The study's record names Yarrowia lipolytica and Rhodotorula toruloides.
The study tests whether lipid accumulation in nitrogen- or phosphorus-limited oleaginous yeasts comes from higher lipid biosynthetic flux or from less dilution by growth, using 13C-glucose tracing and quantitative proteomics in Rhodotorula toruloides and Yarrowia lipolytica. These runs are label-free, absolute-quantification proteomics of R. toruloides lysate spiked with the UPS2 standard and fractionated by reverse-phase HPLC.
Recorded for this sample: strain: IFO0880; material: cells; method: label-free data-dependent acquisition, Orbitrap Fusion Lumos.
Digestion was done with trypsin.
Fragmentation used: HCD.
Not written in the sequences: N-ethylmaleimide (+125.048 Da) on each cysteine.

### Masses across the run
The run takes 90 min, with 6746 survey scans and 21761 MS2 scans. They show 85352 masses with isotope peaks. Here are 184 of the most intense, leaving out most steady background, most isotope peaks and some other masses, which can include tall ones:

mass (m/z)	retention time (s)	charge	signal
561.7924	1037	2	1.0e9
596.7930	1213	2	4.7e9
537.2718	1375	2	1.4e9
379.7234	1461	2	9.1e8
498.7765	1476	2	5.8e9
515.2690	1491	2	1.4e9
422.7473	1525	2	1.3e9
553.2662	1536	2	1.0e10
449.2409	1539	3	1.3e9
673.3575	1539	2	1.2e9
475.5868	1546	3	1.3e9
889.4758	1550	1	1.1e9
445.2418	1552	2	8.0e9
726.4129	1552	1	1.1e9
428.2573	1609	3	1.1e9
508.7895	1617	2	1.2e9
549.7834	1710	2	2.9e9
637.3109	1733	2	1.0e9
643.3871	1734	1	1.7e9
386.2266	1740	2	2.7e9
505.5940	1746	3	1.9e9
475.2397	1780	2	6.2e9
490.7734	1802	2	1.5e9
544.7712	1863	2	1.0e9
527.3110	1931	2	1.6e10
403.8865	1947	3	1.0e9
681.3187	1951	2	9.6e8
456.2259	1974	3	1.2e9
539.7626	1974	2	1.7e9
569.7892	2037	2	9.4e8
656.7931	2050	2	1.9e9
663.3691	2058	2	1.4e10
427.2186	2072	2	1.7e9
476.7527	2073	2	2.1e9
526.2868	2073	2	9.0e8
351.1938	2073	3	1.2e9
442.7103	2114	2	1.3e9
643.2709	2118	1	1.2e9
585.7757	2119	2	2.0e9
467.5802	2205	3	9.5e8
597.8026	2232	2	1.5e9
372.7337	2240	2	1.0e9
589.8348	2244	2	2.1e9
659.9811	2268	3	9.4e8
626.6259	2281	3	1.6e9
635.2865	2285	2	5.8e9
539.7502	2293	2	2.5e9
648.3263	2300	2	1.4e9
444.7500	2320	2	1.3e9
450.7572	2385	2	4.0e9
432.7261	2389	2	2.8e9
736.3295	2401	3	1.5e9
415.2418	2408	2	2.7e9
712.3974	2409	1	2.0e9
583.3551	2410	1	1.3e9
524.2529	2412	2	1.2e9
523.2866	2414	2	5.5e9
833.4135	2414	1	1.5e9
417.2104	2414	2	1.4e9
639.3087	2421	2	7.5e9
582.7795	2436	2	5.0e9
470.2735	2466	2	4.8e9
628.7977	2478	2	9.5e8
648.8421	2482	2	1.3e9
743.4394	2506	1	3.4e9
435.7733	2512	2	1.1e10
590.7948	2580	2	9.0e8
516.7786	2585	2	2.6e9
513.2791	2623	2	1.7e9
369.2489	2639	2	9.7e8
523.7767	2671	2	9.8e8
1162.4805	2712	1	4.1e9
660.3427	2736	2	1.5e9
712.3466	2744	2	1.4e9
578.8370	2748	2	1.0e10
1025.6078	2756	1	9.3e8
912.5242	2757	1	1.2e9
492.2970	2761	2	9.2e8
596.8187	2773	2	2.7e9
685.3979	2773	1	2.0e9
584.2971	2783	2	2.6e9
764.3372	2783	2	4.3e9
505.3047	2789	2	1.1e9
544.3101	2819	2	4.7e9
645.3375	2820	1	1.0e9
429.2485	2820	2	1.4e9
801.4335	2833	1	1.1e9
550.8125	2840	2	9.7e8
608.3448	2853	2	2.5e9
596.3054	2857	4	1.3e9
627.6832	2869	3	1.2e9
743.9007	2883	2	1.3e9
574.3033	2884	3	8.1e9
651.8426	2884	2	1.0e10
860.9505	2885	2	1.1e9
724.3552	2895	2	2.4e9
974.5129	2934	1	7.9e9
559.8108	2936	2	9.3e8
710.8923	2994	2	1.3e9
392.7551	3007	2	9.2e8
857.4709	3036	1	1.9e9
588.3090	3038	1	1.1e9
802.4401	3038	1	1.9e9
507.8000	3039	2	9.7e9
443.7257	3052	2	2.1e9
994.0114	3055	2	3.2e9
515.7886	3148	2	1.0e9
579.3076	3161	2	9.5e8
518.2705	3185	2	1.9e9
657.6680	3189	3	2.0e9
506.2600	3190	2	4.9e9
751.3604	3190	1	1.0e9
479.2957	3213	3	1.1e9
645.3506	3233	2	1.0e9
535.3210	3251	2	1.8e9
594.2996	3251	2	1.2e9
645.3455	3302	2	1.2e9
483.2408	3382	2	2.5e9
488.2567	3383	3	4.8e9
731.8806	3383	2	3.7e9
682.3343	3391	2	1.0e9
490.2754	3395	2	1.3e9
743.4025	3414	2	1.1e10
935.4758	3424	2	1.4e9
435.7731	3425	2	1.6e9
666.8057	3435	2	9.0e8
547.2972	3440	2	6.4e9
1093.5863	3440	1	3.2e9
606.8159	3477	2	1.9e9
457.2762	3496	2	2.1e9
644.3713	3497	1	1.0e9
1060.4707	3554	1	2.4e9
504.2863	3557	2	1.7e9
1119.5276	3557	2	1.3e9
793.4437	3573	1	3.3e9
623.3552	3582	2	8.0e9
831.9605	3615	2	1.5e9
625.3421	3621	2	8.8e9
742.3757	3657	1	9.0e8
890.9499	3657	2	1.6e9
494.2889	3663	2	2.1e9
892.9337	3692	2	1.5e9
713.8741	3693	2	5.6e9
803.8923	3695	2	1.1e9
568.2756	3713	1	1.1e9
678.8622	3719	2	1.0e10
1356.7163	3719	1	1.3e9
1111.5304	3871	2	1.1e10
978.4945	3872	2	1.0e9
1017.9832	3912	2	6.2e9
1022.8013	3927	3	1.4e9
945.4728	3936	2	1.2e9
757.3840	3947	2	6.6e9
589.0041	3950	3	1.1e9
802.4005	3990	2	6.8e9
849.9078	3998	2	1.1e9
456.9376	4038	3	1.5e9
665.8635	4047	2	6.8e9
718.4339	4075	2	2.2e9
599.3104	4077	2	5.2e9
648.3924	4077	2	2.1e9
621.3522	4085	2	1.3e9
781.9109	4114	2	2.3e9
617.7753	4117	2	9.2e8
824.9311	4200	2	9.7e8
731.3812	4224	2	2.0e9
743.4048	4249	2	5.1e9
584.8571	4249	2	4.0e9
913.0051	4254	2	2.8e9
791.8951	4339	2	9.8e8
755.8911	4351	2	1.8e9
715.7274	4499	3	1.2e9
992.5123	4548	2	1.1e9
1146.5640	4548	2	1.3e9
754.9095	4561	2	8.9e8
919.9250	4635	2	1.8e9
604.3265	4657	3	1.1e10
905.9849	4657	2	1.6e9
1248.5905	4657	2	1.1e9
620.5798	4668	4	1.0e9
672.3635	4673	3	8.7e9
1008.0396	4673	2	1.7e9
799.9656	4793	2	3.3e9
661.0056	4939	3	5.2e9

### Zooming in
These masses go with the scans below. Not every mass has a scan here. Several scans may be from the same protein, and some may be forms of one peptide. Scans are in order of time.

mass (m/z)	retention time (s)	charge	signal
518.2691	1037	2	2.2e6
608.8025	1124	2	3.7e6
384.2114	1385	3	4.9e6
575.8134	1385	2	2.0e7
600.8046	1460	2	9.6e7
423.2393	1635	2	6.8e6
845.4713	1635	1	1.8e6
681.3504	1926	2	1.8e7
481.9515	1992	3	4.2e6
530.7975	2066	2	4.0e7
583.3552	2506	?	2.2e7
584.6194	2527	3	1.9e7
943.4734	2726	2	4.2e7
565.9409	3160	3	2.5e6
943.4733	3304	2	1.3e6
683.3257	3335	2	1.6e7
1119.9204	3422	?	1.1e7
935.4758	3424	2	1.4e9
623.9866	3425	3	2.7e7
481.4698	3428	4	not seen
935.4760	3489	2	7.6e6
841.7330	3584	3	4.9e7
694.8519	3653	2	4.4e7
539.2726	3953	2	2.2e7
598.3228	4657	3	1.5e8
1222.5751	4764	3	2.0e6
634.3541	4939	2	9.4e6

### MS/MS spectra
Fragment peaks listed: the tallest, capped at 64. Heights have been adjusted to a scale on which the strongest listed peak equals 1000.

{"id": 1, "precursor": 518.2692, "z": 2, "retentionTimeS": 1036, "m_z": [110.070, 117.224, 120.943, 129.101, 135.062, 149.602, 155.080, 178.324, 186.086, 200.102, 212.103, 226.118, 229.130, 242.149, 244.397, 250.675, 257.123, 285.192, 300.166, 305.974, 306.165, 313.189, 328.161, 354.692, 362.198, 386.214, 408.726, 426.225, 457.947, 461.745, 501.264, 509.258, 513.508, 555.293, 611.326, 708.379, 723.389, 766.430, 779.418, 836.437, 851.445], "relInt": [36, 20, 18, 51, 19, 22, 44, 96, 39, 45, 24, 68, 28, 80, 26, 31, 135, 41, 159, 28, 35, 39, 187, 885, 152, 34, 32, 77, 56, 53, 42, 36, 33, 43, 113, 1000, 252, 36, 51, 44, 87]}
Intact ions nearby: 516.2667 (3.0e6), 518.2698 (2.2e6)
Annotated peaks:
| m/z | ion |
|---|---|
| 386.214 | y(4) |
| 611.326 | y(7) +PAG |
| 306.165 | y(7)^2 |
| 708.379 | y(8) +P |
| 354.692 | y(8)^2 |
| 779.418 | y(9) +A |
| 836.437 | y(10) +G |
| 200.102 | b(3) +GAA |
| 257.123 | b(4) +G |
| 328.161 | b(5) +A |
| 229.130 | a(4) |
| 300.166 | a(5) |
| 509.258 | parent-H2O^2 |
| 155.080 | GP internal |
| 212.103 | GPG internal |
| 226.118 | GAP internal |
ID: GAAGAPPAGPGGR - probable, 90%

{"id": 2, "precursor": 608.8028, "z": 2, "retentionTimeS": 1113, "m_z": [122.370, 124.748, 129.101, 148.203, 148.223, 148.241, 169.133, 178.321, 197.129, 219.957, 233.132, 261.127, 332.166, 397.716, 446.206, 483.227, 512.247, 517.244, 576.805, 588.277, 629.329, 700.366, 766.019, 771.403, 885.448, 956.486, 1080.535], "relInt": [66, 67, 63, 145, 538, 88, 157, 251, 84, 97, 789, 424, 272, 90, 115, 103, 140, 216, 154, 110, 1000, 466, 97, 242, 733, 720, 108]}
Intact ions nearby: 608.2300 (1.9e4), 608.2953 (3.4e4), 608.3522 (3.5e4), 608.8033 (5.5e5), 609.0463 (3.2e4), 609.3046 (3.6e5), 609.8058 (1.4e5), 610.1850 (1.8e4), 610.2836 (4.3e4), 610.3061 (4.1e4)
Annotated peaks:
| m/z | ion |
|---|---|
| 629.329 | y(5) |
| 700.366 | y(6) +A |
| 771.403 | y(7) +A |
| 885.448 | y(8) +N |
| 956.486 | y(9) +A |
| 261.127 | b(2) +M(ox)L |
| 332.166 | b(3) +A |
| 446.206 | b(4) +N |
| 517.244 | b(5) +A |
| 129.101 | y(1)-H2O |
| 197.129 | b(2)-CH4SO |
| 233.132 | a(2) |
| 576.805 | parent-CH4SO^2 |
ID: M(ox)LANAAPQEQK - confident, 99%

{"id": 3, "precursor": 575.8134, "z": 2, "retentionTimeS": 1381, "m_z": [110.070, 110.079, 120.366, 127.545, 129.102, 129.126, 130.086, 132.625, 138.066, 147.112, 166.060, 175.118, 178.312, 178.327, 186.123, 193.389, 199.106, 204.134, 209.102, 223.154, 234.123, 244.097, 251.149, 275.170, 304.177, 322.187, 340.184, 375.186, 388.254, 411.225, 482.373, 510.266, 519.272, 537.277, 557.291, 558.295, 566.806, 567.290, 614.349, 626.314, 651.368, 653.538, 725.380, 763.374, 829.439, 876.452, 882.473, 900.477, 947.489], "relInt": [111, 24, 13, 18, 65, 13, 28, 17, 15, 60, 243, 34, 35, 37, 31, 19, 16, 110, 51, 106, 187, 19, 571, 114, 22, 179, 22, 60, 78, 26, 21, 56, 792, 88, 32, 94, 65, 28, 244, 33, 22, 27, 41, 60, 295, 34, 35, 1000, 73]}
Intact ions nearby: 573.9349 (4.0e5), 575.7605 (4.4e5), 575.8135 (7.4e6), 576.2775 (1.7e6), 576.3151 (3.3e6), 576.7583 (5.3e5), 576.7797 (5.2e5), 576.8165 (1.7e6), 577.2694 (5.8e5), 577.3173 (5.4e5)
Annotated peaks:
| m/z | ion |
|---|---|
| 147.112 | y(1) +K |
| 204.134 | y(2) +G |
| 275.170 | y(3) +A |
| 388.254 | y(4) +L |
| 614.349 | y(6) +PE |
| 829.439 | y(8) +SQ |
| 900.477 | y(9) +A |
| 519.272 | y(10)^2 +H |
| 251.149 | b(2) +IH |
| 322.187 | b(3) +A |
| 537.277 | b(5) +SQ |
| 763.374 | b(7) +PE |
| 876.452 | b(8) +L |
| 947.489 | b(9) +A |
| 129.102 | y(1)-H2O |
| 130.086 | y(1)-NH3 |
| 186.123 | y(2)-H2O |
| 725.380 | y(7)-NH3 |
| 882.473 | y(9)-H2O |
| 510.266 | y(10)-H2O^2 |
| 304.177 | b(3)-H2O |
| 223.154 | a(2) |
| 566.806 | parent-H2O^2 |
| 209.102 | HA internal |
| 340.184 | PEL internal |
| 411.225 | PELA internal |
| 110.070 | Imm-H |
ID: IHASQPELAGK - confident, 99%

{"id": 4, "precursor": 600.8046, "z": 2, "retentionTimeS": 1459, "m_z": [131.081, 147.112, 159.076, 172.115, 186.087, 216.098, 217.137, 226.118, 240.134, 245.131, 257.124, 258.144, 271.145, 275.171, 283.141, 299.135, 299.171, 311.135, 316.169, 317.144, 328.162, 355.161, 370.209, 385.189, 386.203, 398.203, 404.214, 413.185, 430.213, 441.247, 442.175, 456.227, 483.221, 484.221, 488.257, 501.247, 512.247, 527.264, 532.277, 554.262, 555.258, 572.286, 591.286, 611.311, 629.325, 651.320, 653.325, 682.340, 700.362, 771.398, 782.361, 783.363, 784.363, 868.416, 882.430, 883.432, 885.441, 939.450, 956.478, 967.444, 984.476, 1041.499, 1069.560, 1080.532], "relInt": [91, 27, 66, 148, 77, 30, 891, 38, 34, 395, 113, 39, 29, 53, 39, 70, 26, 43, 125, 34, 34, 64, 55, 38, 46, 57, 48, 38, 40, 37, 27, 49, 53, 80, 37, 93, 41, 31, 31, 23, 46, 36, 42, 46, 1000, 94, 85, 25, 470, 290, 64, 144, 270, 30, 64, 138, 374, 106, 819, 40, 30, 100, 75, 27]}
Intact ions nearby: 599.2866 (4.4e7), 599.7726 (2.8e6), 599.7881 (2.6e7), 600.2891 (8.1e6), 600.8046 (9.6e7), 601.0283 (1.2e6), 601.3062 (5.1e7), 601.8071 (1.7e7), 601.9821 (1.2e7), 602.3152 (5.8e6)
Relative to scan 2, the neutral mass is about 16.00 Da lighter. Recurring here: that scan's y(5), y(6), y(7), y(8) and y(9). Moved by the same mass: that scan's b(2) to 245.131, b(3) to 316.169, b(4) to 430.213, b(5) to 501.247.
Annotated peaks:
| m/z | ion |
|---|---|
| 147.112 | y(1) +K |
| 275.171 | y(2) +Q |
| 404.214 | y(3) +E |
| 532.277 | y(4) +Q |
| 629.325 | y(5) +P |
| 700.362 | y(6) +A |
| 771.398 | y(7) +A |
| 386.203 | y(7)^2 |
| 885.441 | y(8) +N |
| 956.478 | y(9) +A |
| 1069.560 | y(10) +L |
| 245.131 | b(2) +ML |
| 316.169 | b(3) +A |
| 430.213 | b(4) +N |
| 501.247 | b(5) +A |
| 572.286 | b(6) +A |
| 258.144 | y(2)-NH3 |
| 611.311 | y(5)-H2O |
| 868.416 | y(8)-NH3 |
| 939.450 | y(9)-NH3 |
| 413.185 | b(4)-NH3 |
| 484.221 | b(5)-NH3 |
| 555.258 | b(6)-NH3 |
| 217.137 | a(2) |
| 186.087 | AN internal |
| 226.118 | PQ internal |
| 240.134 | AAP internal |
| 257.124 | ANA internal |
| 299.171 | LAN internal |
| 328.162 | ANAA internal |
| 355.161 | PQE internal |
| 370.209 | LANA internal |
| 483.221 | PQEQ internal |
ID: MLANAAPQEQK - confident, 99%

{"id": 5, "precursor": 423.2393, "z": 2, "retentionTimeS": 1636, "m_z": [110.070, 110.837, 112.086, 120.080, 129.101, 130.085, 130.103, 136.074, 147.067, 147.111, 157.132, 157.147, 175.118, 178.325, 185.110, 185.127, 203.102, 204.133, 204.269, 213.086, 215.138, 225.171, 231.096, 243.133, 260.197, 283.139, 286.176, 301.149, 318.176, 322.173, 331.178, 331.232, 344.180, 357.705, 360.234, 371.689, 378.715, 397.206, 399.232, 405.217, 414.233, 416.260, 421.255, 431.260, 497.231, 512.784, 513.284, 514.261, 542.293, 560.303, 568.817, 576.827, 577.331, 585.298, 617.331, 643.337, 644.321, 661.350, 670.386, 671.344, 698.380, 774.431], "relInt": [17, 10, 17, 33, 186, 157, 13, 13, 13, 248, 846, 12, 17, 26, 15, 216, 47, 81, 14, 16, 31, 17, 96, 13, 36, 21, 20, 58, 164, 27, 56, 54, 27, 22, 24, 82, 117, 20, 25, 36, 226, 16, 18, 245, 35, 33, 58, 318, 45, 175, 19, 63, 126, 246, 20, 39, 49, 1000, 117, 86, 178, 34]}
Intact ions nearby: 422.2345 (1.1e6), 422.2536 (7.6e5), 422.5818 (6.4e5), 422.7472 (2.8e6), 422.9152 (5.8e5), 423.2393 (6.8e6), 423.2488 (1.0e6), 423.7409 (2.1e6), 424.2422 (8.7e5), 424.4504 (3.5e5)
Annotated peaks:
| m/z | ion |
|---|---|
| 147.111 | y(1) +K |
| 204.133 | y(2) +G |
| 318.176 | y(3) +N |
| 431.260 | y(4) +L |
| 560.303 | y(5) +E |
| 661.350 | y(6) +T |
| 331.178 | y(6)^2 |
| 774.431 | y(7) +L |
| 185.127 | b(2) +AL |
| 286.176 | b(3) +T |
| 129.101 | y(1)-H2O |
| 130.085 | y(1)-NH3 |
| 301.149 | y(3)-NH3 |
| 542.293 | y(5)-H2O |
| 643.337 | y(6)-H2O |
| 644.321 | y(6)-NH3 |
| 322.173 | y(6)-H2O^2 |
| 378.715 | y(7)-H2O^2 |
| 397.206 | b(4)-H2O |
| 157.132 | a(2) |
| 414.233 | parent-H2O^2 |
| 203.102 | TE-CO internal |
| 213.086 | TE-H2O internal |
| 215.138 | LT internal |
| 231.096 | TE internal |
| 243.133 | EL internal |
| 344.180 | LTE internal |
| 130.103 | y(1)-H2O isotope |
ID: ALTELNGK - confident, 99%

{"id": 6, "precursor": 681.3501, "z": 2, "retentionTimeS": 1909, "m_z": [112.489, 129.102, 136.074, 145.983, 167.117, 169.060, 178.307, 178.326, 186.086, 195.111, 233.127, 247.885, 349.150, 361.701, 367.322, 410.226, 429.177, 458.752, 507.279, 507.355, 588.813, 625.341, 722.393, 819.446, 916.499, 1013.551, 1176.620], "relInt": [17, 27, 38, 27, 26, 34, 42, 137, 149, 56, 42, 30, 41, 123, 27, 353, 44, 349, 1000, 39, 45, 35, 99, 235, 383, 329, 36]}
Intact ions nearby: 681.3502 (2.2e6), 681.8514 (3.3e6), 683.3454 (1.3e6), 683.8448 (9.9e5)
Annotated peaks:
| m/z | ion |
|---|---|
| 625.341 | y(7) |
| 722.393 | y(8) +P |
| 361.701 | y(8)^2 |
| 819.446 | y(9) +P |
| 410.226 | y(9)^2 |
| 916.499 | y(10) +P |
| 458.752 | y(10)^2 |
| 1013.551 | y(11) +P |
| 507.279 | y(11)^2 |
| 1176.620 | y(12) +Y |
| 588.813 | y(12)^2 |
| 186.086 | b(2) +GQ |
| 349.150 | b(3) +Y |
| 169.060 | b(2)-NH3 |
| 429.177 | b(4)-NH3 |
| 167.117 | PP-CO internal |
| 195.111 | PP internal |
| 136.074 | Imm-Y |
ID: GQYPPPPPGAAGPR - probable, 90%

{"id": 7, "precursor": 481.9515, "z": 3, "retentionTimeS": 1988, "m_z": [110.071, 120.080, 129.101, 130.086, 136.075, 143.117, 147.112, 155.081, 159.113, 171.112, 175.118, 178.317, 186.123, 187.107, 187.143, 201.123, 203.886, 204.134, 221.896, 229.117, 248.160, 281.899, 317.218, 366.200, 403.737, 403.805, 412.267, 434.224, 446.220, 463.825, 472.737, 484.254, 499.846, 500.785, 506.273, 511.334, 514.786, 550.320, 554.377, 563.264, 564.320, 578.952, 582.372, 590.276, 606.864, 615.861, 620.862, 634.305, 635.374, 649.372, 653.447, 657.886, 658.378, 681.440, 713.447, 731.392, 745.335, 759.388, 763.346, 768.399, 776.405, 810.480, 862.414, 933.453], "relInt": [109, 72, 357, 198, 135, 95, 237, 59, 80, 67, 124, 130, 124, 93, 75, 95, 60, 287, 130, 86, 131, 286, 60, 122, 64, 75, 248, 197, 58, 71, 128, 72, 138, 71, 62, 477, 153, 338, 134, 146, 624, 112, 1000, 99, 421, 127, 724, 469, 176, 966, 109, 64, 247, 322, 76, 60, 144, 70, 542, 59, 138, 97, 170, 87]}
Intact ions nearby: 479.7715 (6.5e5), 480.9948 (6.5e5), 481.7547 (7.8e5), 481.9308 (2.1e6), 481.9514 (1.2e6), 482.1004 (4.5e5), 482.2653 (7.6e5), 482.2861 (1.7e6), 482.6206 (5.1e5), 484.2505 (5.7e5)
Annotated peaks:
| m/z | ion |
|---|---|
| 147.112 | y(1) +K |
| 204.134 | y(2) +G |
| 317.218 | y(3) +L |
| 159.113 | y(3)^2 |
| 713.447 | y(7) |
| 615.861 | y(11)^2 |
| 731.392 | b(6) |
| 366.200 | b(6)^2 |
| 514.786 | b(9)^2 +PTV |
| 564.320 | b(10)^2 +V |
| 620.862 | b(11)^2 +L |
| 649.372 | b(12)^2 +G |
| 129.101 | y(1)-H2O |
| 130.086 | y(1)-NH3 |
| 186.123 | y(2)-H2O |
| 187.107 | y(2)-NH3 |
| 606.864 | y(11)-H2O^2 |
| 229.117 | b(4)-NH3^2 |
| 506.273 | b(9)-NH3^2 |
| 136.075 | Imm-Y |
ID: GRYPTRPTVVLGK - probable, 90%
Further peaks fit a co-eluting peptide: RAAIVAVEAEGETK (3+), giving y(2) 248.160, b(4) 412.267, y(4) 434.224, b(5) 511.334, y(5) 563.264, b(6) 582.372, y(6) 634.305, b(7) 681.440, y(7) 763.346, b(8) 810.480, y(8) 862.414, y(9) 933.453

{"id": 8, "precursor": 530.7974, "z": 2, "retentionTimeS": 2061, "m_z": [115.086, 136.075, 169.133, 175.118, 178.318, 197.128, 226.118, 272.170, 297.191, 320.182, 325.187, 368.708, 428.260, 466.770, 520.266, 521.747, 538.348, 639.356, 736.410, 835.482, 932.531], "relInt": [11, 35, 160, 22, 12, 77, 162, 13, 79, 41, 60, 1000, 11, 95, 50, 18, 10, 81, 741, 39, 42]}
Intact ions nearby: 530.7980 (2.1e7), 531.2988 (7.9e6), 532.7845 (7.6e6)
Annotated peaks:
| m/z | ion |
|---|---|
| 175.118 | y(1) +R |
| 272.170 | y(2) +P |
| 428.260 | y(4) +GV |
| 639.356 | y(6) +PN |
| 320.182 | y(6)^2 |
| 736.410 | y(7) +P |
| 368.708 | y(7)^2 |
| 835.482 | y(8) +V |
| 932.531 | y(9) +P |
| 466.770 | y(9)^2 |
| 226.118 | b(3) +GAP |
| 325.187 | b(4) +V |
| 297.191 | a(4) |
| 169.133 | PV-CO internal |
| 197.128 | PV internal |
ID: GAPVPPNGVPR - confident, 99%

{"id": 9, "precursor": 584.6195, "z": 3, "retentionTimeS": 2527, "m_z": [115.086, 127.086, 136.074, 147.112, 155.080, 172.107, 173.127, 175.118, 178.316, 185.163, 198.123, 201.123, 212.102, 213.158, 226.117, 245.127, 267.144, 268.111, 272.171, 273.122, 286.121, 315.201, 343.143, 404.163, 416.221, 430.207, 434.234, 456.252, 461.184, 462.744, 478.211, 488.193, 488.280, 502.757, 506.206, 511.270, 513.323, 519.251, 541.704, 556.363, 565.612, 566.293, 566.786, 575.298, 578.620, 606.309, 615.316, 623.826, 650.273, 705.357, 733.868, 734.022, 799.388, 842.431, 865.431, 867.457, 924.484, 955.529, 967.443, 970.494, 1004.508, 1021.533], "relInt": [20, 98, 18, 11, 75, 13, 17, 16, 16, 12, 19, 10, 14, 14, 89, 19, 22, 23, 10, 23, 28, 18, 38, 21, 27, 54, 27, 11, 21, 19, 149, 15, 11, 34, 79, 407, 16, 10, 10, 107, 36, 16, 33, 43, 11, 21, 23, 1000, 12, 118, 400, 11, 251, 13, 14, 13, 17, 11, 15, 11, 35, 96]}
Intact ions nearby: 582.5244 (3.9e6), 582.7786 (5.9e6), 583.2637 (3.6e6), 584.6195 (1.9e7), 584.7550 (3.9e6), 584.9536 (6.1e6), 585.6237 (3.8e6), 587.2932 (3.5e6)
Annotated peaks:
| m/z | ion |
|---|---|
| 175.118 | y(1) +R |
| 272.171 | y(2) +P |
| 867.457 | y(8) |
| 434.234 | y(8)^2 |
| 924.484 | y(9) +G |
| 462.744 | y(9)^2 |
| 1021.533 | y(10) +P |
| 511.270 | y(10)^2 |
| 575.298 | y(11)^2 +Q |
| 623.826 | y(12)^2 +P |
| 705.357 | y(13)^2 +Y |
| 733.868 | y(14)^2 +G |
| 799.388 | y(15)^2 +M |
| 565.612 | y(16)^3 +P |
| 155.080 | b(2) +GP |
| 286.121 | b(3) +M |
| 343.143 | b(4) +G |
| 506.206 | b(5) +Y |
| 1004.508 | y(10)-NH3 |
| 502.757 | y(10)-NH3^2 |
| 566.786 | y(11)-NH3^2 |
| 615.316 | y(12)-NH3^2 |
| 268.111 | b(3)-H2O |
| 488.193 | b(5)-H2O |
| 127.086 | a(2) |
| 478.211 | a(5) |
| 578.620 | parent-H2O^3 |
| 198.123 | PQ-CO internal |
| 212.102 | GPG internal |
| 226.117 | PQ internal |
| 136.074 | Imm-Y |
ID: GPMGYPQPGPGGMPRPR - confident, 99%

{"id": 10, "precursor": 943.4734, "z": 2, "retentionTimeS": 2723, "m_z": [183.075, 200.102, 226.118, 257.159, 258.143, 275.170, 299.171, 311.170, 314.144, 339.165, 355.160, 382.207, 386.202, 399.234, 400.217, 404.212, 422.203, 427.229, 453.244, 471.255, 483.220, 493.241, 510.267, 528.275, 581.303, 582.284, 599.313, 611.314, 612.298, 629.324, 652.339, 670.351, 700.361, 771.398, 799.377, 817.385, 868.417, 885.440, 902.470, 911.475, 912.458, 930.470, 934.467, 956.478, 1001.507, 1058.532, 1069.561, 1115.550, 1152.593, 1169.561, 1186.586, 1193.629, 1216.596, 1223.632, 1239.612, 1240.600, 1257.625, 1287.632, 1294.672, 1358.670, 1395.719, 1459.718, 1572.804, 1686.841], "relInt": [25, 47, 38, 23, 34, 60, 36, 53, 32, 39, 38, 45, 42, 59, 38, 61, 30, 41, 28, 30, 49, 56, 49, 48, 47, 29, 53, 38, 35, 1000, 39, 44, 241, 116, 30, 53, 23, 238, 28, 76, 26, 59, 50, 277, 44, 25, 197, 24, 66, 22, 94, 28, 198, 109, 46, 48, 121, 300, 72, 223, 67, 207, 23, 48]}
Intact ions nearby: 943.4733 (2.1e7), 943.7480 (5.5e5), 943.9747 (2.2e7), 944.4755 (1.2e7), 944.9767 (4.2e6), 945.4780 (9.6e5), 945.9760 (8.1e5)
Relative to scan 2, this peptide measures about 669.34 Da heavier. Shared peaks include that scan's y(5), y(6), y(7), y(8) and y(9). Moved by the same mass: that scan's b(2) to 930.470 (b(10) here), b(3) to 1001.507 (b(11) here), b(4) to 1115.550 (b(12) here), b(5) to 1186.586 (b(13) here).
Annotated peaks:
| m/z | ion |
|---|---|
| 275.170 | y(2) +QK |
| 404.212 | y(3) +E |
| 629.324 | y(5) +PQ |
| 700.361 | y(6) +A |
| 771.398 | y(7) +A |
| 885.440 | y(8) +N |
| 956.478 | y(9) +A |
| 1069.561 | y(10) +L |
| 1216.596 | y(11) +M(ox) |
| 1287.632 | y(12) +A |
| 1358.670 | y(13) +A |
| 1459.718 | y(14) +T |
| 1572.804 | y(15) +L |
| 1686.841 | y(17) +GG |
| 200.102 | b(2) +AQ |
| 314.144 | b(4) +GG |
| 427.229 | b(5) +L |
| 528.275 | b(6) +T |
| 599.313 | b(7) +A |
| 670.351 | b(8) +A |
| 817.385 | b(9) +M(ox) |
| 930.470 | b(10) +L |
| 1001.507 | b(11) +A |
| 1115.550 | b(12) +N |
| 1186.586 | b(13) +A |
| 1257.625 | b(14) +A |
| 257.159 | y(2)-H2O |
| 258.143 | y(2)-NH3 |
| 386.202 | y(3)-H2O |
| 611.314 | y(5)-H2O |
| 612.298 | y(5)-NH3 |
| 868.417 | y(8)-NH3 |
| 1152.593 | y(11)-CH4SO |
| 1223.632 | y(12)-CH4SO |
| 1294.672 | y(13)-CH4SO |
| 1395.719 | y(14)-CH4SO |
| 183.075 | b(2)-NH3 |
| 510.267 | b(6)-H2O |
| 581.303 | b(7)-H2O |
| 582.284 | b(7)-NH3 |
| 652.339 | b(8)-H2O |
| 799.377 | b(9)-H2O |
| 912.458 | b(10)-H2O |
| 1169.561 | b(13)-NH3 |
| 1193.629 | b(14)-CH4SO |
| 1239.612 | b(14)-H2O |
| 1240.600 | b(14)-NH3 |
| 399.234 | a(5) |
| 902.470 | a(10) |
| 911.475 | parent-CH4SO^2 |
| 934.467 | parent-H2O^2 |
| 226.118 | PQ internal |
| 299.171 | LAN internal |
| 355.160 | PQE internal |
| 483.220 | PQEQ internal |
ID: AQGGLTAAM(ox)LANAAPQEQK - confident, 99%

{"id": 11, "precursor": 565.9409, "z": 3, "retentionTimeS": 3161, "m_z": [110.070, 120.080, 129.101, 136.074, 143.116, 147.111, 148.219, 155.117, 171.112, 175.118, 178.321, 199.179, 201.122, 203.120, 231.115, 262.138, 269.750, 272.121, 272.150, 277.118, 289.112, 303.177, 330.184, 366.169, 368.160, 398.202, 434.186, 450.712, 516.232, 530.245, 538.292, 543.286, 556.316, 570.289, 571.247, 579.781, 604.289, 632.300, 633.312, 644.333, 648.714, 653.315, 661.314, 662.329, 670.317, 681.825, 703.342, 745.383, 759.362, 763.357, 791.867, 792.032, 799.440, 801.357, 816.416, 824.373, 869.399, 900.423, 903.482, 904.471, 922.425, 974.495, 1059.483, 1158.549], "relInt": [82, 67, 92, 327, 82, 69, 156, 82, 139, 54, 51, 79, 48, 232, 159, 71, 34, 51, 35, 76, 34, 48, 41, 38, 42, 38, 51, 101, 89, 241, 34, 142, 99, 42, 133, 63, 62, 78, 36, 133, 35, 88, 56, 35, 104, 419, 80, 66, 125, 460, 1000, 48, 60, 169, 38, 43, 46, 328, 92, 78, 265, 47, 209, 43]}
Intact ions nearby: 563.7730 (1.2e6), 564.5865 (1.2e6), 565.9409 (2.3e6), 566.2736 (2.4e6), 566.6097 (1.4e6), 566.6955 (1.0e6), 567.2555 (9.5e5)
Annotated peaks:
| m/z | ion |
|---|---|
| 175.118 | y(1) +R |
| 543.286 | y(5) |
| 272.150 | y(5)^2 |
| 644.333 | y(6) +T |
| 759.362 | y(7) +D |
| 922.425 | y(8) +Y |
| 1059.483 | y(9) +H |
| 530.245 | y(9)^2 |
| 1158.549 | y(10) +V |
| 579.781 | y(10)^2 |
| 653.315 | y(11)^2 +F |
| 681.825 | y(12)^2 +G |
| 763.357 | y(13)^2 +Y |
| 791.867 | y(14)^2 +G |
| 171.112 | b(2) +LG |
| 143.116 | a(2) |
| 272.121 | EAA internal |
| 368.160 | YGF internal |
| 110.070 | Imm-H |
| 120.080 | Imm-F |
| 136.074 | Imm-Y |
ID: LGYGFVHYDTPEAAR - confident, 99%

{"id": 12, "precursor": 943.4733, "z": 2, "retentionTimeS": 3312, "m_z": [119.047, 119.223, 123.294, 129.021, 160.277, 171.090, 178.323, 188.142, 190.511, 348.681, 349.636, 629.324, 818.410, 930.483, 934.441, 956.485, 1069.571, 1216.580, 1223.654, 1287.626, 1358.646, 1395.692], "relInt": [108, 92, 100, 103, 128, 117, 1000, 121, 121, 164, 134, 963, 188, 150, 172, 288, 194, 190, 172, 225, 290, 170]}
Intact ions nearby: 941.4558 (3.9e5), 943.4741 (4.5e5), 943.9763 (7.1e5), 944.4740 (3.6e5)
The same precursor as scan 10, but 10 min later. Shared peaks include scan 10's b(10), y(5), y(9), y(10), y(11) and y(12).
Annotated peaks:
| m/z | ion |
|---|---|
| 629.324 | y(5) |
| 956.485 | y(9) |
| 1069.571 | y(10) +L |
| 1216.580 | y(11) +M(ox) |
| 1287.626 | y(12) +A |
| 930.483 | b(10) |
ID: AQGGLTAAM(ox)LANAAPQEQK - probable, 90%

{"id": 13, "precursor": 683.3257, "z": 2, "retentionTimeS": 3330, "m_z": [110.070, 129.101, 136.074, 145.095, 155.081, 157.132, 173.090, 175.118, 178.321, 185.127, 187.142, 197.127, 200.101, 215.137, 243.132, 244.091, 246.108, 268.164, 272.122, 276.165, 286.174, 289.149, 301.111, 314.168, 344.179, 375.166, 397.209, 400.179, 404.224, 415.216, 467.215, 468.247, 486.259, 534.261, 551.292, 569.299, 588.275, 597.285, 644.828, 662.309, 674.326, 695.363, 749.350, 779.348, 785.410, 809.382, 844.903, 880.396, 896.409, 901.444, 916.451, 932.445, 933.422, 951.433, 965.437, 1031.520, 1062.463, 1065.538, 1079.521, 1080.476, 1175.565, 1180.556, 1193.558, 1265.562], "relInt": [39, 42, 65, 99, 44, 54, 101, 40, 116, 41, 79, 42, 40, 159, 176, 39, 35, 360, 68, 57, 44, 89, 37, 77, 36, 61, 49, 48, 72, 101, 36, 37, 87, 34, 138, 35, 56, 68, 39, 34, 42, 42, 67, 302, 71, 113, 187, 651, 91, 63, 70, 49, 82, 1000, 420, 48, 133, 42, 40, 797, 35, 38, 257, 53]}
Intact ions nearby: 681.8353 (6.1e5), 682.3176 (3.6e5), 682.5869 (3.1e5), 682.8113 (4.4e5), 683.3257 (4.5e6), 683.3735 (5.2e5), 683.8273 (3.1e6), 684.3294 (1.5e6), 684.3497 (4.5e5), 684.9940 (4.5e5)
Annotated peaks:
| m/z | ion |
|---|---|
| 175.118 | y(1) +R |
| 276.165 | y(2) +T |
| 404.224 | y(3) +Q |
| 551.292 | y(4) +F |
| 779.348 | y(5) +C |
| 880.396 | y(6) +T |
| 951.433 | y(7) +A |
| 1080.476 | y(8) +E |
| 1193.558 | y(9) +L |
| 597.285 | y(9)^2 |
| 173.090 | b(2) +AT |
| 286.174 | b(3) +L |
| 415.216 | b(4) +E |
| 486.259 | b(5) +A |
| 534.261 | y(4)-NH3 |
| 933.422 | y(7)-H2O |
| 467.215 | y(7)-H2O^2 |
| 1062.463 | y(8)-H2O |
| 588.275 | y(9)-H2O^2 |
| 155.081 | b(2)-H2O |
| 268.164 | b(3)-H2O |
| 397.209 | b(4)-H2O |
| 468.247 | b(5)-H2O |
| 569.299 | b(6)-H2O |
| 145.095 | a(2) |
| 674.326 | parent-H2O^2 |
| 187.142 | TL-CO internal |
| 197.127 | TL-H2O internal |
| 215.137 | TL internal |
| 243.132 | LE internal |
| 314.168 | LEA internal |
| 344.179 | TLE internal |
ID: ATLEATCFQTR - confident, 99%

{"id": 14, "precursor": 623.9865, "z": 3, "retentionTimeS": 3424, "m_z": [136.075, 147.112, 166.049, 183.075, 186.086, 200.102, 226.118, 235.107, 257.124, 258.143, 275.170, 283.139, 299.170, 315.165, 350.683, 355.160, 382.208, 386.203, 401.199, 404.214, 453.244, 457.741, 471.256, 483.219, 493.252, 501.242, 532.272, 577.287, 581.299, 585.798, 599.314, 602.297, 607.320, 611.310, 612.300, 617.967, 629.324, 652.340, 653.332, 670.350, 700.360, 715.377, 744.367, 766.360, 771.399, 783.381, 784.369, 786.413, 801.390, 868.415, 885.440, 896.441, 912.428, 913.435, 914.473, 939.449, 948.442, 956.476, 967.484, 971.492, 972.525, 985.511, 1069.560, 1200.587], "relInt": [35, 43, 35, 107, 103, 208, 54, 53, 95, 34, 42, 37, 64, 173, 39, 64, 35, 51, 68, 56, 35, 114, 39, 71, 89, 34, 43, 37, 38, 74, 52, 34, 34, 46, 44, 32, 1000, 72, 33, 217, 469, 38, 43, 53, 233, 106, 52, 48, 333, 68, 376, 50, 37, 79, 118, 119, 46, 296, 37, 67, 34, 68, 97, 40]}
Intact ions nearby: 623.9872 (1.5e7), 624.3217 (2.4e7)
Against scan 12, this peptide measures about 15.99 Da lighter. Shared peaks include that scan's y(5), y(9) and y(10). Moved by the same mass: that scan's b(10) to 914.473.
Annotated peaks:
| m/z | ion |
|---|---|
| 147.112 | y(1) +K |
| 275.170 | y(2) +Q |
| 404.214 | y(3) +E |
| 532.272 | y(4) +Q |
| 629.324 | y(5) +P |
| 315.165 | y(5)^2 |
| 700.360 | y(6) +A |
| 350.683 | y(6)^2 |
| 771.399 | y(7) +A |
| 386.203 | y(7)^2 |
| 885.440 | y(8) +N |
| 956.476 | y(9) +A |
| 1069.560 | y(10) +L |
| 200.102 | b(2) +AQ |
| 257.124 | b(3) +G |
| 599.314 | b(7) |
| 670.350 | b(8) +A |
| 801.390 | b(9) +M |
| 914.473 | b(10) +L |
| 985.511 | b(11) +A |
| 258.143 | y(2)-NH3 |
| 611.310 | y(5)-H2O |
| 612.300 | y(5)-NH3 |
| 868.415 | y(8)-NH3 |
| 939.449 | y(9)-NH3 |
| 183.075 | b(2)-NH3 |
| 581.299 | b(7)-H2O |
| 652.340 | b(8)-H2O |
| 783.381 | b(9)-H2O |
| 784.369 | b(9)-NH3 |
| 186.086 | QG internal |
| 226.118 | PQ internal |
| 299.170 | LAN internal |
| 355.160 | PQE internal |
| 483.219 | PQEQ internal |
ID: AQGGLTAAMLANAAPQEQK - confident, 99%

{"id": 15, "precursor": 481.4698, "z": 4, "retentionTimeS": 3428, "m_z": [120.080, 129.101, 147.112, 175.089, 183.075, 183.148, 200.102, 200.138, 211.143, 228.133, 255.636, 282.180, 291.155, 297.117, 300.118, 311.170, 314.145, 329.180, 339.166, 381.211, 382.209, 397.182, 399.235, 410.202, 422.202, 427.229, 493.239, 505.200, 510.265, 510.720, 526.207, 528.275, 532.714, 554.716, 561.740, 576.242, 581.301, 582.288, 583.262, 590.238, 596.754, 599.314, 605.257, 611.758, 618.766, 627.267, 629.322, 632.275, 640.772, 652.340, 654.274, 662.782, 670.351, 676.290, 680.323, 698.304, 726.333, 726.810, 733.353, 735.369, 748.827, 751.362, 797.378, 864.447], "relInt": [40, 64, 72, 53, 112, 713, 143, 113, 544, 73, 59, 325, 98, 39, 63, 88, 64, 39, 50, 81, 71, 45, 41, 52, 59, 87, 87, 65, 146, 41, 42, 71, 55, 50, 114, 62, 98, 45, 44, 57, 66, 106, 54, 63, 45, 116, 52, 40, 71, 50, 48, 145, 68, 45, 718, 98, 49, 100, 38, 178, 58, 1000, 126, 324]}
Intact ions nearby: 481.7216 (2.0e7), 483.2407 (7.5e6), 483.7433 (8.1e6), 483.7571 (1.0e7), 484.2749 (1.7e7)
Against scan 14, this peptide measures about 52.91 Da heavier. Shared peaks include scan 14's b(2), b(7), b(8) and y(1).
Annotated peaks:
| m/z | ion |
|---|---|
| 147.112 | y(1) +K |
| 505.200 | y(9)^2 |
| 561.740 | y(10)^2 +L |
| 627.267 | y(11)^2 +M |
| 662.782 | y(12)^2 +A |
| 698.304 | y(13)^2 +A |
| 748.827 | y(14)^2 +T |
| 200.102 | b(2) +AQ |
| 314.145 | b(4) +GG |
| 427.229 | b(5) +L |
| 528.275 | b(6) +T |
| 599.314 | b(7) +A |
| 670.351 | b(8) +A |
| 129.101 | y(1)-H2O |
| 654.274 | y(12)-NH3^2 |
| 183.075 | b(2)-NH3 |
| 297.117 | b(4)-NH3 |
| 410.202 | b(5)-NH3 |
| 510.265 | b(6)-H2O |
| 581.301 | b(7)-H2O |
| 582.288 | b(7)-NH3 |
| 652.340 | b(8)-H2O |
| 399.235 | a(5) |
| 228.133 | GGL internal |
| 329.180 | GGLT internal |
ID: AQGGLTAAMLANAAPQEQK + an iron(III) ion in place of three protons (+52.911 Da) (site open) - probable, 90%

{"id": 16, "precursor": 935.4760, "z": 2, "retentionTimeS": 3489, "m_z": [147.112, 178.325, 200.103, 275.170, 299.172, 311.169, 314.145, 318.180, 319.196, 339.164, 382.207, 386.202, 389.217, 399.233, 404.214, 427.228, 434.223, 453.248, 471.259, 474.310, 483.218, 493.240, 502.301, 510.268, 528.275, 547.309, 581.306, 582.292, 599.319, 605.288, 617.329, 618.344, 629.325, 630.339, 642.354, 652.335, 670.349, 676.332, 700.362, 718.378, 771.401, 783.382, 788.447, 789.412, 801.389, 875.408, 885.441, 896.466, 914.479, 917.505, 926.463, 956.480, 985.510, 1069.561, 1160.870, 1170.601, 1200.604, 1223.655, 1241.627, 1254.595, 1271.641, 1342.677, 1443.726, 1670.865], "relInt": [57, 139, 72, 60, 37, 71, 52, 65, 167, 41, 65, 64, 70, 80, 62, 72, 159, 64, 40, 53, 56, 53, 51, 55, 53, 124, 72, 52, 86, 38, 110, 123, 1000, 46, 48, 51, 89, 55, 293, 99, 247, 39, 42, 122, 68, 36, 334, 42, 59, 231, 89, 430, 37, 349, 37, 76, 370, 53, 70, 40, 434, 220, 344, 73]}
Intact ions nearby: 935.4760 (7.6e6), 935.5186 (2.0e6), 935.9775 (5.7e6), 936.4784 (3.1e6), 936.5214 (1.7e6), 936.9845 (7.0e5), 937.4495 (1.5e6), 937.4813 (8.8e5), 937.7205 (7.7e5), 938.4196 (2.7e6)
Same neutral mass as scan 14, in a different charge state. The peaks in common include that scan's y(2), y(3), y(5), y(6), y(7), y(8), y(9) and y(10).
Annotated peaks:
| m/z | ion |
|---|---|
| 147.112 | y(1) +K |
| 275.170 | y(2) +Q |
| 404.214 | y(3) +E |
| 629.325 | y(5) +PQ |
| 700.362 | y(6) +A |
| 771.401 | y(7) +A |
| 885.441 | y(8) +N |
| 956.480 | y(9) +A |
| 1069.561 | y(10) +L |
| 1200.604 | y(11) +M |
| 1271.641 | y(12) +A |
| 1342.677 | y(13) +A |
| 1443.726 | y(14) +T |
| 1670.865 | y(17) +GGL |
| 200.103 | b(2) +AQ |
| 314.145 | b(4) +GG |
| 427.228 | b(5) +L |
| 528.275 | b(6) +T |
| 599.319 | b(7) +A |
| 670.349 | b(8) +A |
| 801.389 | b(9) +M |
| 914.479 | b(10) +L |
| 985.510 | b(11) +A |
| 1170.601 | b(13) +NA |
| 1241.627 | b(14) +A |
| 386.202 | y(3)-H2O |
| 510.268 | b(6)-H2O |
| 581.306 | b(7)-H2O |
| 582.292 | b(7)-NH3 |
| 652.335 | b(8)-H2O |
| 783.382 | b(9)-H2O |
| 896.466 | b(10)-H2O |
| 399.233 | a(5) |
| 642.354 | a(8) |
| 926.463 | parent-H2O^2 |
| 299.172 | LAN internal |
| 483.218 | PQEQ internal |
ID: AQGGLTAAMLANAAPQEQK - confident, 99%

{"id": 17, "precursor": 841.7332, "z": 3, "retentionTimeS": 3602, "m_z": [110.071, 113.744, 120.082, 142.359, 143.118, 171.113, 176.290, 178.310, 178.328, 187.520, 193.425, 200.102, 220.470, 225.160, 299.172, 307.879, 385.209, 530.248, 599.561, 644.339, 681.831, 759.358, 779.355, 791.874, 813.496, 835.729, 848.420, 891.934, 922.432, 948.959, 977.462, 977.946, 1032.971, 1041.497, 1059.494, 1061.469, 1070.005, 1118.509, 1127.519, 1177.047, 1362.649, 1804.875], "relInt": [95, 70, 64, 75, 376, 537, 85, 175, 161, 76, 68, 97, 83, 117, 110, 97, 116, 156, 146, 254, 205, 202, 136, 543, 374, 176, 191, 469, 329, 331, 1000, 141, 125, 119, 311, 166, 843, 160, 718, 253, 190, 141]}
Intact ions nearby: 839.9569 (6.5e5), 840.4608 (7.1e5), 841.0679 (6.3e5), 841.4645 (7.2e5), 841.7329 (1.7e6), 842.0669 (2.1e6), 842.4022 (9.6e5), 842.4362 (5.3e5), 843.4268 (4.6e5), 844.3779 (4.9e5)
Compared with scan 11, this peptide measures about 827.38 Da heavier. Shared peaks include that scan's y(6), y(7), y(8), y(9), y(9)^2, y(12)^2 and y(14)^2. Moved by the same mass, divided by the ion's charge: scan 11's y(13)^2 to 1177.047 (y(22)^2 here).
Annotated peaks:
| m/z | ion |
|---|---|
| 644.339 | y(6) |
| 759.358 | y(7) +D |
| 922.432 | y(8) +Y |
| 1059.494 | y(9) +H |
| 530.248 | y(9)^2 |
| 1362.649 | y(12) +GFV |
| 681.831 | y(12)^2 |
| 791.874 | y(14)^2 +GY |
| 848.420 | y(15)^2 +L |
| 891.934 | y(16)^2 +S |
| 948.959 | y(17)^2 +N |
| 977.462 | y(18)^2 +G |
| 1041.497 | y(19)^2 +Q |
| 1070.005 | y(20)^2 +G |
| 1127.519 | y(21)^2 +D |
| 1177.047 | y(22)^2 +V |
| 171.113 | b(2) +VA |
| 385.209 | b(4) +VD |
| 1032.971 | y(19)-NH3^2 |
| 1118.509 | y(21)-H2O^2 |
| 143.118 | a(2) |
| 835.729 | parent-H2O^3 |
| 110.071 | Imm-H |
| 120.082 | Imm-F |
ID: VAVDGQGNSLGYGFVHYDTPEAAR - confident, 99%

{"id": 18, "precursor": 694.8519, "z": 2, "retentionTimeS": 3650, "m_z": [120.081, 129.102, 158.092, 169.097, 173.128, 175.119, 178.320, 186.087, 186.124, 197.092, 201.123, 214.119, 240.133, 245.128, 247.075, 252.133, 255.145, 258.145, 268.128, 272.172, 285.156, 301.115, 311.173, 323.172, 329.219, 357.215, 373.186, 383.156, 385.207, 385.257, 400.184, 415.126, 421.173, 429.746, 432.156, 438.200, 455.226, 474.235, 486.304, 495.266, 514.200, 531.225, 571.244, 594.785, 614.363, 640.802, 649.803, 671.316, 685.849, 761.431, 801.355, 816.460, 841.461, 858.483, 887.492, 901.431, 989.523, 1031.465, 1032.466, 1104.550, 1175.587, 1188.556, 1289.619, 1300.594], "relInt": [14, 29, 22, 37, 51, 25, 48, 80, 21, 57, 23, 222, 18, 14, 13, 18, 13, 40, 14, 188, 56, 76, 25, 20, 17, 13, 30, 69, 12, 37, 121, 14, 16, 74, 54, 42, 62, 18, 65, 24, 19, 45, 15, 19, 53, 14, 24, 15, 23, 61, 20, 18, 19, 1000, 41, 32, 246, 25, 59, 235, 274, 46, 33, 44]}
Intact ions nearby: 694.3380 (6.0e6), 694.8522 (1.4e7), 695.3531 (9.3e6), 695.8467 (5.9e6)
Annotated peaks:
| m/z | ion |
|---|---|
| 175.119 | y(1) +R |
| 272.172 | y(2) +P |
| 385.257 | y(3) +I |
| 486.304 | y(4) +T |
| 614.363 | y(5) +Q |
| 761.431 | y(6) +F |
| 858.483 | y(7) +P |
| 429.746 | y(7)^2 |
| 989.523 | y(8) +M |
| 495.266 | y(8)^2 |
| 1104.550 | y(9) +D |
| 1175.587 | y(10) +A |
| 214.119 | b(2) +VN |
| 285.156 | b(3) +A |
| 400.184 | b(4) +D |
| 531.225 | b(5) +M |
| 158.092 | y(1)-NH3 |
| 255.145 | y(2)-NH3 |
| 841.461 | y(7)-NH3 |
| 197.092 | b(2)-NH3 |
| 268.128 | b(3)-NH3 |
| 383.156 | b(4)-NH3 |
| 514.200 | b(5)-NH3 |
| 186.124 | a(2) |
| 685.849 | parent-H2O^2 |
| 186.087 | NA internal |
| 245.128 | PF internal |
| 247.075 | DM internal |
| 301.115 | NAD internal |
| 373.186 | PFQ internal |
| 432.156 | NADM internal |
| 474.235 | PFQT internal |
| 120.081 | Imm-F |
ID: VNADMPFQTIPR - confident, 99%

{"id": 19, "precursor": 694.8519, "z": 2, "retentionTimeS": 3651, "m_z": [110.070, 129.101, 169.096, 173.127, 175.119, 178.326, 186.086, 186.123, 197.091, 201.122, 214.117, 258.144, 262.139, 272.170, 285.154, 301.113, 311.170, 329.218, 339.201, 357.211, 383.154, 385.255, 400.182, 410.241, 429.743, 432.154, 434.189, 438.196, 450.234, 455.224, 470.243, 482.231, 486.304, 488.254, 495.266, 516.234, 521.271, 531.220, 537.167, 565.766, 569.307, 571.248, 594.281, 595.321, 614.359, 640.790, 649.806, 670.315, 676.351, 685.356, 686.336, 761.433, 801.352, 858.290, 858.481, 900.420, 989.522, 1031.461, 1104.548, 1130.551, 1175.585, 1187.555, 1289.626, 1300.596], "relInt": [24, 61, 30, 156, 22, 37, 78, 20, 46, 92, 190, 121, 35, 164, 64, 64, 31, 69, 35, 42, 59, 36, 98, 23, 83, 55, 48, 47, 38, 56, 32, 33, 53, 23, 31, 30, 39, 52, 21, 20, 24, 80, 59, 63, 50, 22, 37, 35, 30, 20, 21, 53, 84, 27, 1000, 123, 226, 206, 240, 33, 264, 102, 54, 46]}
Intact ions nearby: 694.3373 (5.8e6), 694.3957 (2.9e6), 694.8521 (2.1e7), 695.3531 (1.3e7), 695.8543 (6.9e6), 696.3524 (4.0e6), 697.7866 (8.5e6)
The same precursor as scan 18 and at about the same time. Recurring here: scan 18's y(5), y(6), y(7), y(7)^2, y(8), y(8)^2, y(9) and y(10).
Annotated peaks:
| m/z | ion |
|---|---|
| 175.119 | y(1) +R |
| 272.170 | y(2) +P |
| 385.255 | y(3) +I |
| 486.304 | y(4) +T |
| 614.359 | y(5) +Q |
| 761.433 | y(6) +F |
| 858.481 | y(7) +P |
| 429.743 | y(7)^2 |
| 989.522 | y(8) +M |
| 495.266 | y(8)^2 |
| 1104.548 | y(9) +D |
| 1175.585 | y(10) +A |
| 1289.626 | y(11) +N |
| 214.117 | b(2) +VN |
| 285.154 | b(3) +A |
| 400.182 | b(4) +D |
| 531.220 | b(5) +M |
| 197.091 | b(2)-NH3 |
| 383.154 | b(4)-NH3 |
| 186.123 | a(2) |
| 686.336 | parent-NH3^2 |
| 186.086 | NA internal |
| 301.113 | NAD internal |
| 432.154 | NADM internal |
ID: VNADMPFQTIPR - confident, 99%

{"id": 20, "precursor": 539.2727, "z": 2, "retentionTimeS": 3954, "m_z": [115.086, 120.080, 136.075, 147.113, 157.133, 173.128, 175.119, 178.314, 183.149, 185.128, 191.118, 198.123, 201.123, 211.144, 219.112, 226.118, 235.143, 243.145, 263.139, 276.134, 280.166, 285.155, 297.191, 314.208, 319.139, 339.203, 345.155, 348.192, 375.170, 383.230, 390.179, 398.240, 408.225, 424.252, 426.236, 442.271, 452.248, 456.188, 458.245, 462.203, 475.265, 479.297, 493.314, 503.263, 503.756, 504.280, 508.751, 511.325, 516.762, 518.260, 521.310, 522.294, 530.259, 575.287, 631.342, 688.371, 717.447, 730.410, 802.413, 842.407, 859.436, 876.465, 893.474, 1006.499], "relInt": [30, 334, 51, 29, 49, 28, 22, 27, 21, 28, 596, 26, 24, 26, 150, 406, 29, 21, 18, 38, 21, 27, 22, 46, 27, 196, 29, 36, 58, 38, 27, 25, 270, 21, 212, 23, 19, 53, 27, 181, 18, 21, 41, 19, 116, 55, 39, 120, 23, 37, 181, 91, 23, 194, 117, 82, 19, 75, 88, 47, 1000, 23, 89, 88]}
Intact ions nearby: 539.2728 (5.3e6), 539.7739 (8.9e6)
Annotated peaks:
| m/z | ion |
|---|---|
| 147.113 | y(1) +K |
| 375.170 | y(2) +C |
| 462.203 | y(3) +S |
| 575.287 | y(4) +L |
| 688.371 | y(5) +I |
| 802.413 | y(6) +N |
| 859.436 | y(7) +G |
| 1006.499 | y(8) +F |
| 503.756 | y(8)^2 |
| 219.112 | b(2) +AF |
| 276.134 | b(3) +G |
| 390.179 | b(4) +N |
| 503.263 | b(5) +I |
| 842.407 | y(7)-NH3 |
| 191.118 | a(2) |
| 475.265 | a(5) |
| 173.128 | LS-CO internal |
| 201.123 | LS internal |
| 285.155 | GNI internal |
| 314.208 | ILS internal |
| 319.139 | FGN internal |
| 398.240 | GNIL internal |
| 120.080 | Imm-F |
ID: AFGNILSCK - confident, 99%

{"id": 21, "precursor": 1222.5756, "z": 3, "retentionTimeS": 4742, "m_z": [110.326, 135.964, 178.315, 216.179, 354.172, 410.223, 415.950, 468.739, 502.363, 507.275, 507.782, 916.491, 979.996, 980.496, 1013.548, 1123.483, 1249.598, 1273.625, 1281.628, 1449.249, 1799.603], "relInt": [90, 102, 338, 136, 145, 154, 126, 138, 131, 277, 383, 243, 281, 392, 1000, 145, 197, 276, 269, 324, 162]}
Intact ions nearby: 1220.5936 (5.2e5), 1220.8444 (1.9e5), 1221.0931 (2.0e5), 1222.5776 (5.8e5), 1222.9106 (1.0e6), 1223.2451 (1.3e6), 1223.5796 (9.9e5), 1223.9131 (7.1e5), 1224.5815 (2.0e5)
Annotated peaks:
| m/z | ion |
|---|---|
| 410.223 | y(9)^2 |
| 916.491 | y(10) +P |
| 1013.548 | y(11) +P |
| 507.275 | y(11)^2 |
| 979.996 | y(19)^2 |
| 354.172 | PQQ internal |
| 980.496 | y(19)^2 isotope |
ID: FYAPPNMPGMPPM(ox)PYPPQQFGQYPPPPPGAAGPR - unlikely, 20% / FYAPPNM(ox)PGMPPMPYPPQQFGQYPPPPPGAAGPR - unlikely, 20% / FYAPPNMPGM(ox)PPMPYPPQQFGQYPPPPPGAAGPR - unlikely, 15% / other - possible, 45%
Positional isomers that this scan does not fully resolve.

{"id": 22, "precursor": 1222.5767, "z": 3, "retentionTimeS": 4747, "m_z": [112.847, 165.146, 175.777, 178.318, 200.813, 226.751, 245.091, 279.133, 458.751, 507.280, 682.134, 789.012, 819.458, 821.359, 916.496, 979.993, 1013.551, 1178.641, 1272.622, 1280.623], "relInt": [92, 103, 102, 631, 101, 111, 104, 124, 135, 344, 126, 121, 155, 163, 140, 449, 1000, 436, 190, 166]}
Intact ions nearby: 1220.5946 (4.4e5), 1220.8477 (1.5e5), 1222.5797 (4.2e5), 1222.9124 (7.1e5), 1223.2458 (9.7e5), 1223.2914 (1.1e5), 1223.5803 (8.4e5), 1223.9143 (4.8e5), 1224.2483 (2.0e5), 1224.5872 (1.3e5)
Annotated peaks:
| m/z | ion |
|---|---|
| 916.496 | y(10) |
| 458.751 | y(10)^2 |
| 1013.551 | y(11) +P |
| 507.280 | y(11)^2 |
| 979.993 | y(19)^2 |
| 1280.623 | y(24)^2 |
| 821.359 | b(7) |
ID: FYAPPNMPGMPPM(ox)PYPPQQFGQYPPPPPGAAGPR - unlikely, 30% / FYAPPNMPGM(ox)PPMPYPPQQFGQYPPPPPGAAGPR - unlikely, 25% / other - possible, 45%
Positional isomers that this scan does not fully resolve.

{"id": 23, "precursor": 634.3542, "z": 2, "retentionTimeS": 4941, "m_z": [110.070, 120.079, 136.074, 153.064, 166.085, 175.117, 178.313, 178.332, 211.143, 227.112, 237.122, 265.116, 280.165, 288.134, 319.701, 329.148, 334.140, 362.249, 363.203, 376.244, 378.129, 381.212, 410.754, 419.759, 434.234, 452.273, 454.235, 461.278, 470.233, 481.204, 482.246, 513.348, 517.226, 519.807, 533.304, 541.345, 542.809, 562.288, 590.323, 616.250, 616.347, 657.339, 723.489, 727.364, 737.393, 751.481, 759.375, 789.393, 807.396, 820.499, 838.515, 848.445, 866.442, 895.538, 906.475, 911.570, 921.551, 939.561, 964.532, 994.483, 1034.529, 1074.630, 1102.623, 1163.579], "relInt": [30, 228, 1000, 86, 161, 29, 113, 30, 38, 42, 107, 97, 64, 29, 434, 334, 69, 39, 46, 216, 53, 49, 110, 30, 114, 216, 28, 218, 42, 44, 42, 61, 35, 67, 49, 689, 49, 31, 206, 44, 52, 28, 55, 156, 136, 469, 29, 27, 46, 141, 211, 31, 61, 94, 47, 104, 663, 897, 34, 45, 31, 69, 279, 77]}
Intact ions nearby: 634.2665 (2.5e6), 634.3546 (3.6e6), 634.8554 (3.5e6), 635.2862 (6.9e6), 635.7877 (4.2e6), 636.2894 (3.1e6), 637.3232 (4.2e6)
Annotated peaks:
| m/z | ion |
|---|---|
| 166.085 | y(1) +F |
| 329.148 | y(2) +Y |
| 517.226 | y(4) +ST |
| 727.364 | y(6) +PL |
| 541.345 | b(5) |
| 319.701 | b(6)^2 +P |
| 751.481 | b(7) +L |
| 376.244 | b(7)^2 |
| 838.515 | b(8) +S |
| 419.759 | b(8)^2 |
| 939.561 | b(9) +T |
| 1102.623 | b(10) +Y |
| 820.499 | b(8)-H2O |
| 410.754 | b(8)-H2O^2 |
| 921.551 | b(9)-H2O |
| 461.278 | b(9)-H2O^2 |
| 542.809 | b(10)-H2O^2 |
| 513.348 | a(5) |
| 723.489 | a(7) |
| 911.570 | a(9) |
| 1074.630 | a(10) |
| 211.143 | LP internal |
| 237.122 | TY-CO internal |
| 265.116 | TY internal |
| 562.288 | PLSTY internal |
| 120.079 | Imm-F |
| 136.074 | Imm-Y |
ID: RLTGLPLSTYF - confident, 99%

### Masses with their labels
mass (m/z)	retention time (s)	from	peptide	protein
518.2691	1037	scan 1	GAAGAPPAGPGGR	Polyadenylate-binding protein (A0A061BHS4)
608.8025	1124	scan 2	M(ox)LANAAPQEQK	Polyadenylate-binding protein (A0A061BHS4)
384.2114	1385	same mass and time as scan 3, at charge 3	IHASQPELAGK	Polyadenylate-binding protein (A0A061BHS4)
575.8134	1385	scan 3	IHASQPELAGK	Polyadenylate-binding protein (A0A061BHS4)
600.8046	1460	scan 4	MLANAAPQEQK	Polyadenylate-binding protein (A0A061BHS4)
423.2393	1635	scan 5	ALTELNGK	Polyadenylate-binding protein (A0A061BHS4)
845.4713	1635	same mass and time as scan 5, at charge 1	ALTELNGK	Polyadenylate-binding protein (A0A061BHS4)
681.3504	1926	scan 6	GQYPPPPPGAAGPR	Polyadenylate-binding protein (A0A061BHS4)
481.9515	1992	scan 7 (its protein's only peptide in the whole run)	GRYPTRPTVVLGK	Uncharacterized protein (A0A2S9ZW12) (rests on one peptide)
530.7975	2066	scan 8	GAPVPPNGVPR	Polyadenylate-binding protein (A0A061BHS4)
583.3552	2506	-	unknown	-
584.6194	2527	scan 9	GPMGYPQPGPGGMPRPR	Polyadenylate-binding protein (A0A061BHS4)
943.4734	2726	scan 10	AQGGLTAAM(ox)LANAAPQEQK	Polyadenylate-binding protein (A0A061BHS4)
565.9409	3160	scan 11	LGYGFVHYDTPEAAR	Polyadenylate-binding protein (A0A061BHS4)
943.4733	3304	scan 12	AQGGLTAAM(ox)LANAAPQEQK	Polyadenylate-binding protein (A0A061BHS4)
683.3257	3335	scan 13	ATLEATCFQTR	glycerol kinase (A0A511KKR1)
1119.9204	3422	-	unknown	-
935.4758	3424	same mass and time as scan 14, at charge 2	AQGGLTAAMLANAAPQEQK	Polyadenylate-binding protein (A0A061BHS4)
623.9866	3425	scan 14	AQGGLTAAMLANAAPQEQK	Polyadenylate-binding protein (A0A061BHS4)
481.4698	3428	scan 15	AQGGLTAAMLANAAPQEQK with an iron(III) ion in place of three protons (+52.911 Da) (unlocalised)	Polyadenylate-binding protein (A0A061BHS4)
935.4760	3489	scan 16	AQGGLTAAMLANAAPQEQK	Polyadenylate-binding protein (A0A061BHS4)
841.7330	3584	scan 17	VAVDGQGNSLGYGFVHYDTPEAAR	Polyadenylate-binding protein (A0A061BHS4)
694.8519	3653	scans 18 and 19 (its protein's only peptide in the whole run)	VNADMPFQTIPR	FGENESH: predicted gene_8.76 protein (A0A0K3CIQ4) (rests on one peptide)
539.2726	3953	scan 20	AFGNILSCK	Polyadenylate-binding protein (A0A061BHS4)
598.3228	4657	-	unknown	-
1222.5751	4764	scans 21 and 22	FYAPPNMPGMPPM(ox)PYPPQQFGQYPPPPPGAAGPR (only a guess)	Polyadenylate-binding protein (A0A061BHS4), if the peptide is right
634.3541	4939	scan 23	RLTGLPLSTYF	glycerol kinase (A0A511KKR1)

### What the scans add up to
- Scans 1, 2, 3, 4, 5, 6, 8, 9, 10, 11, 12, 14, 15, 16, 17 and 20: 11 peptides of Polyadenylate-binding protein (RHTO0S_27e01376g, A0A061BHS4). These scans cover residues 184-216, 414-421, 489-505, 526-552, 581-591, 611-629 and 640-650 of its 716 residues. Scans 21 and 22 may belong here too.
- Scans 13 and 23: 2 peptides of glycerol kinase (Rt10032_c13g4989, A0A511KKR1). These scans cover residues 179-189 and 436-446 of its 593 residues.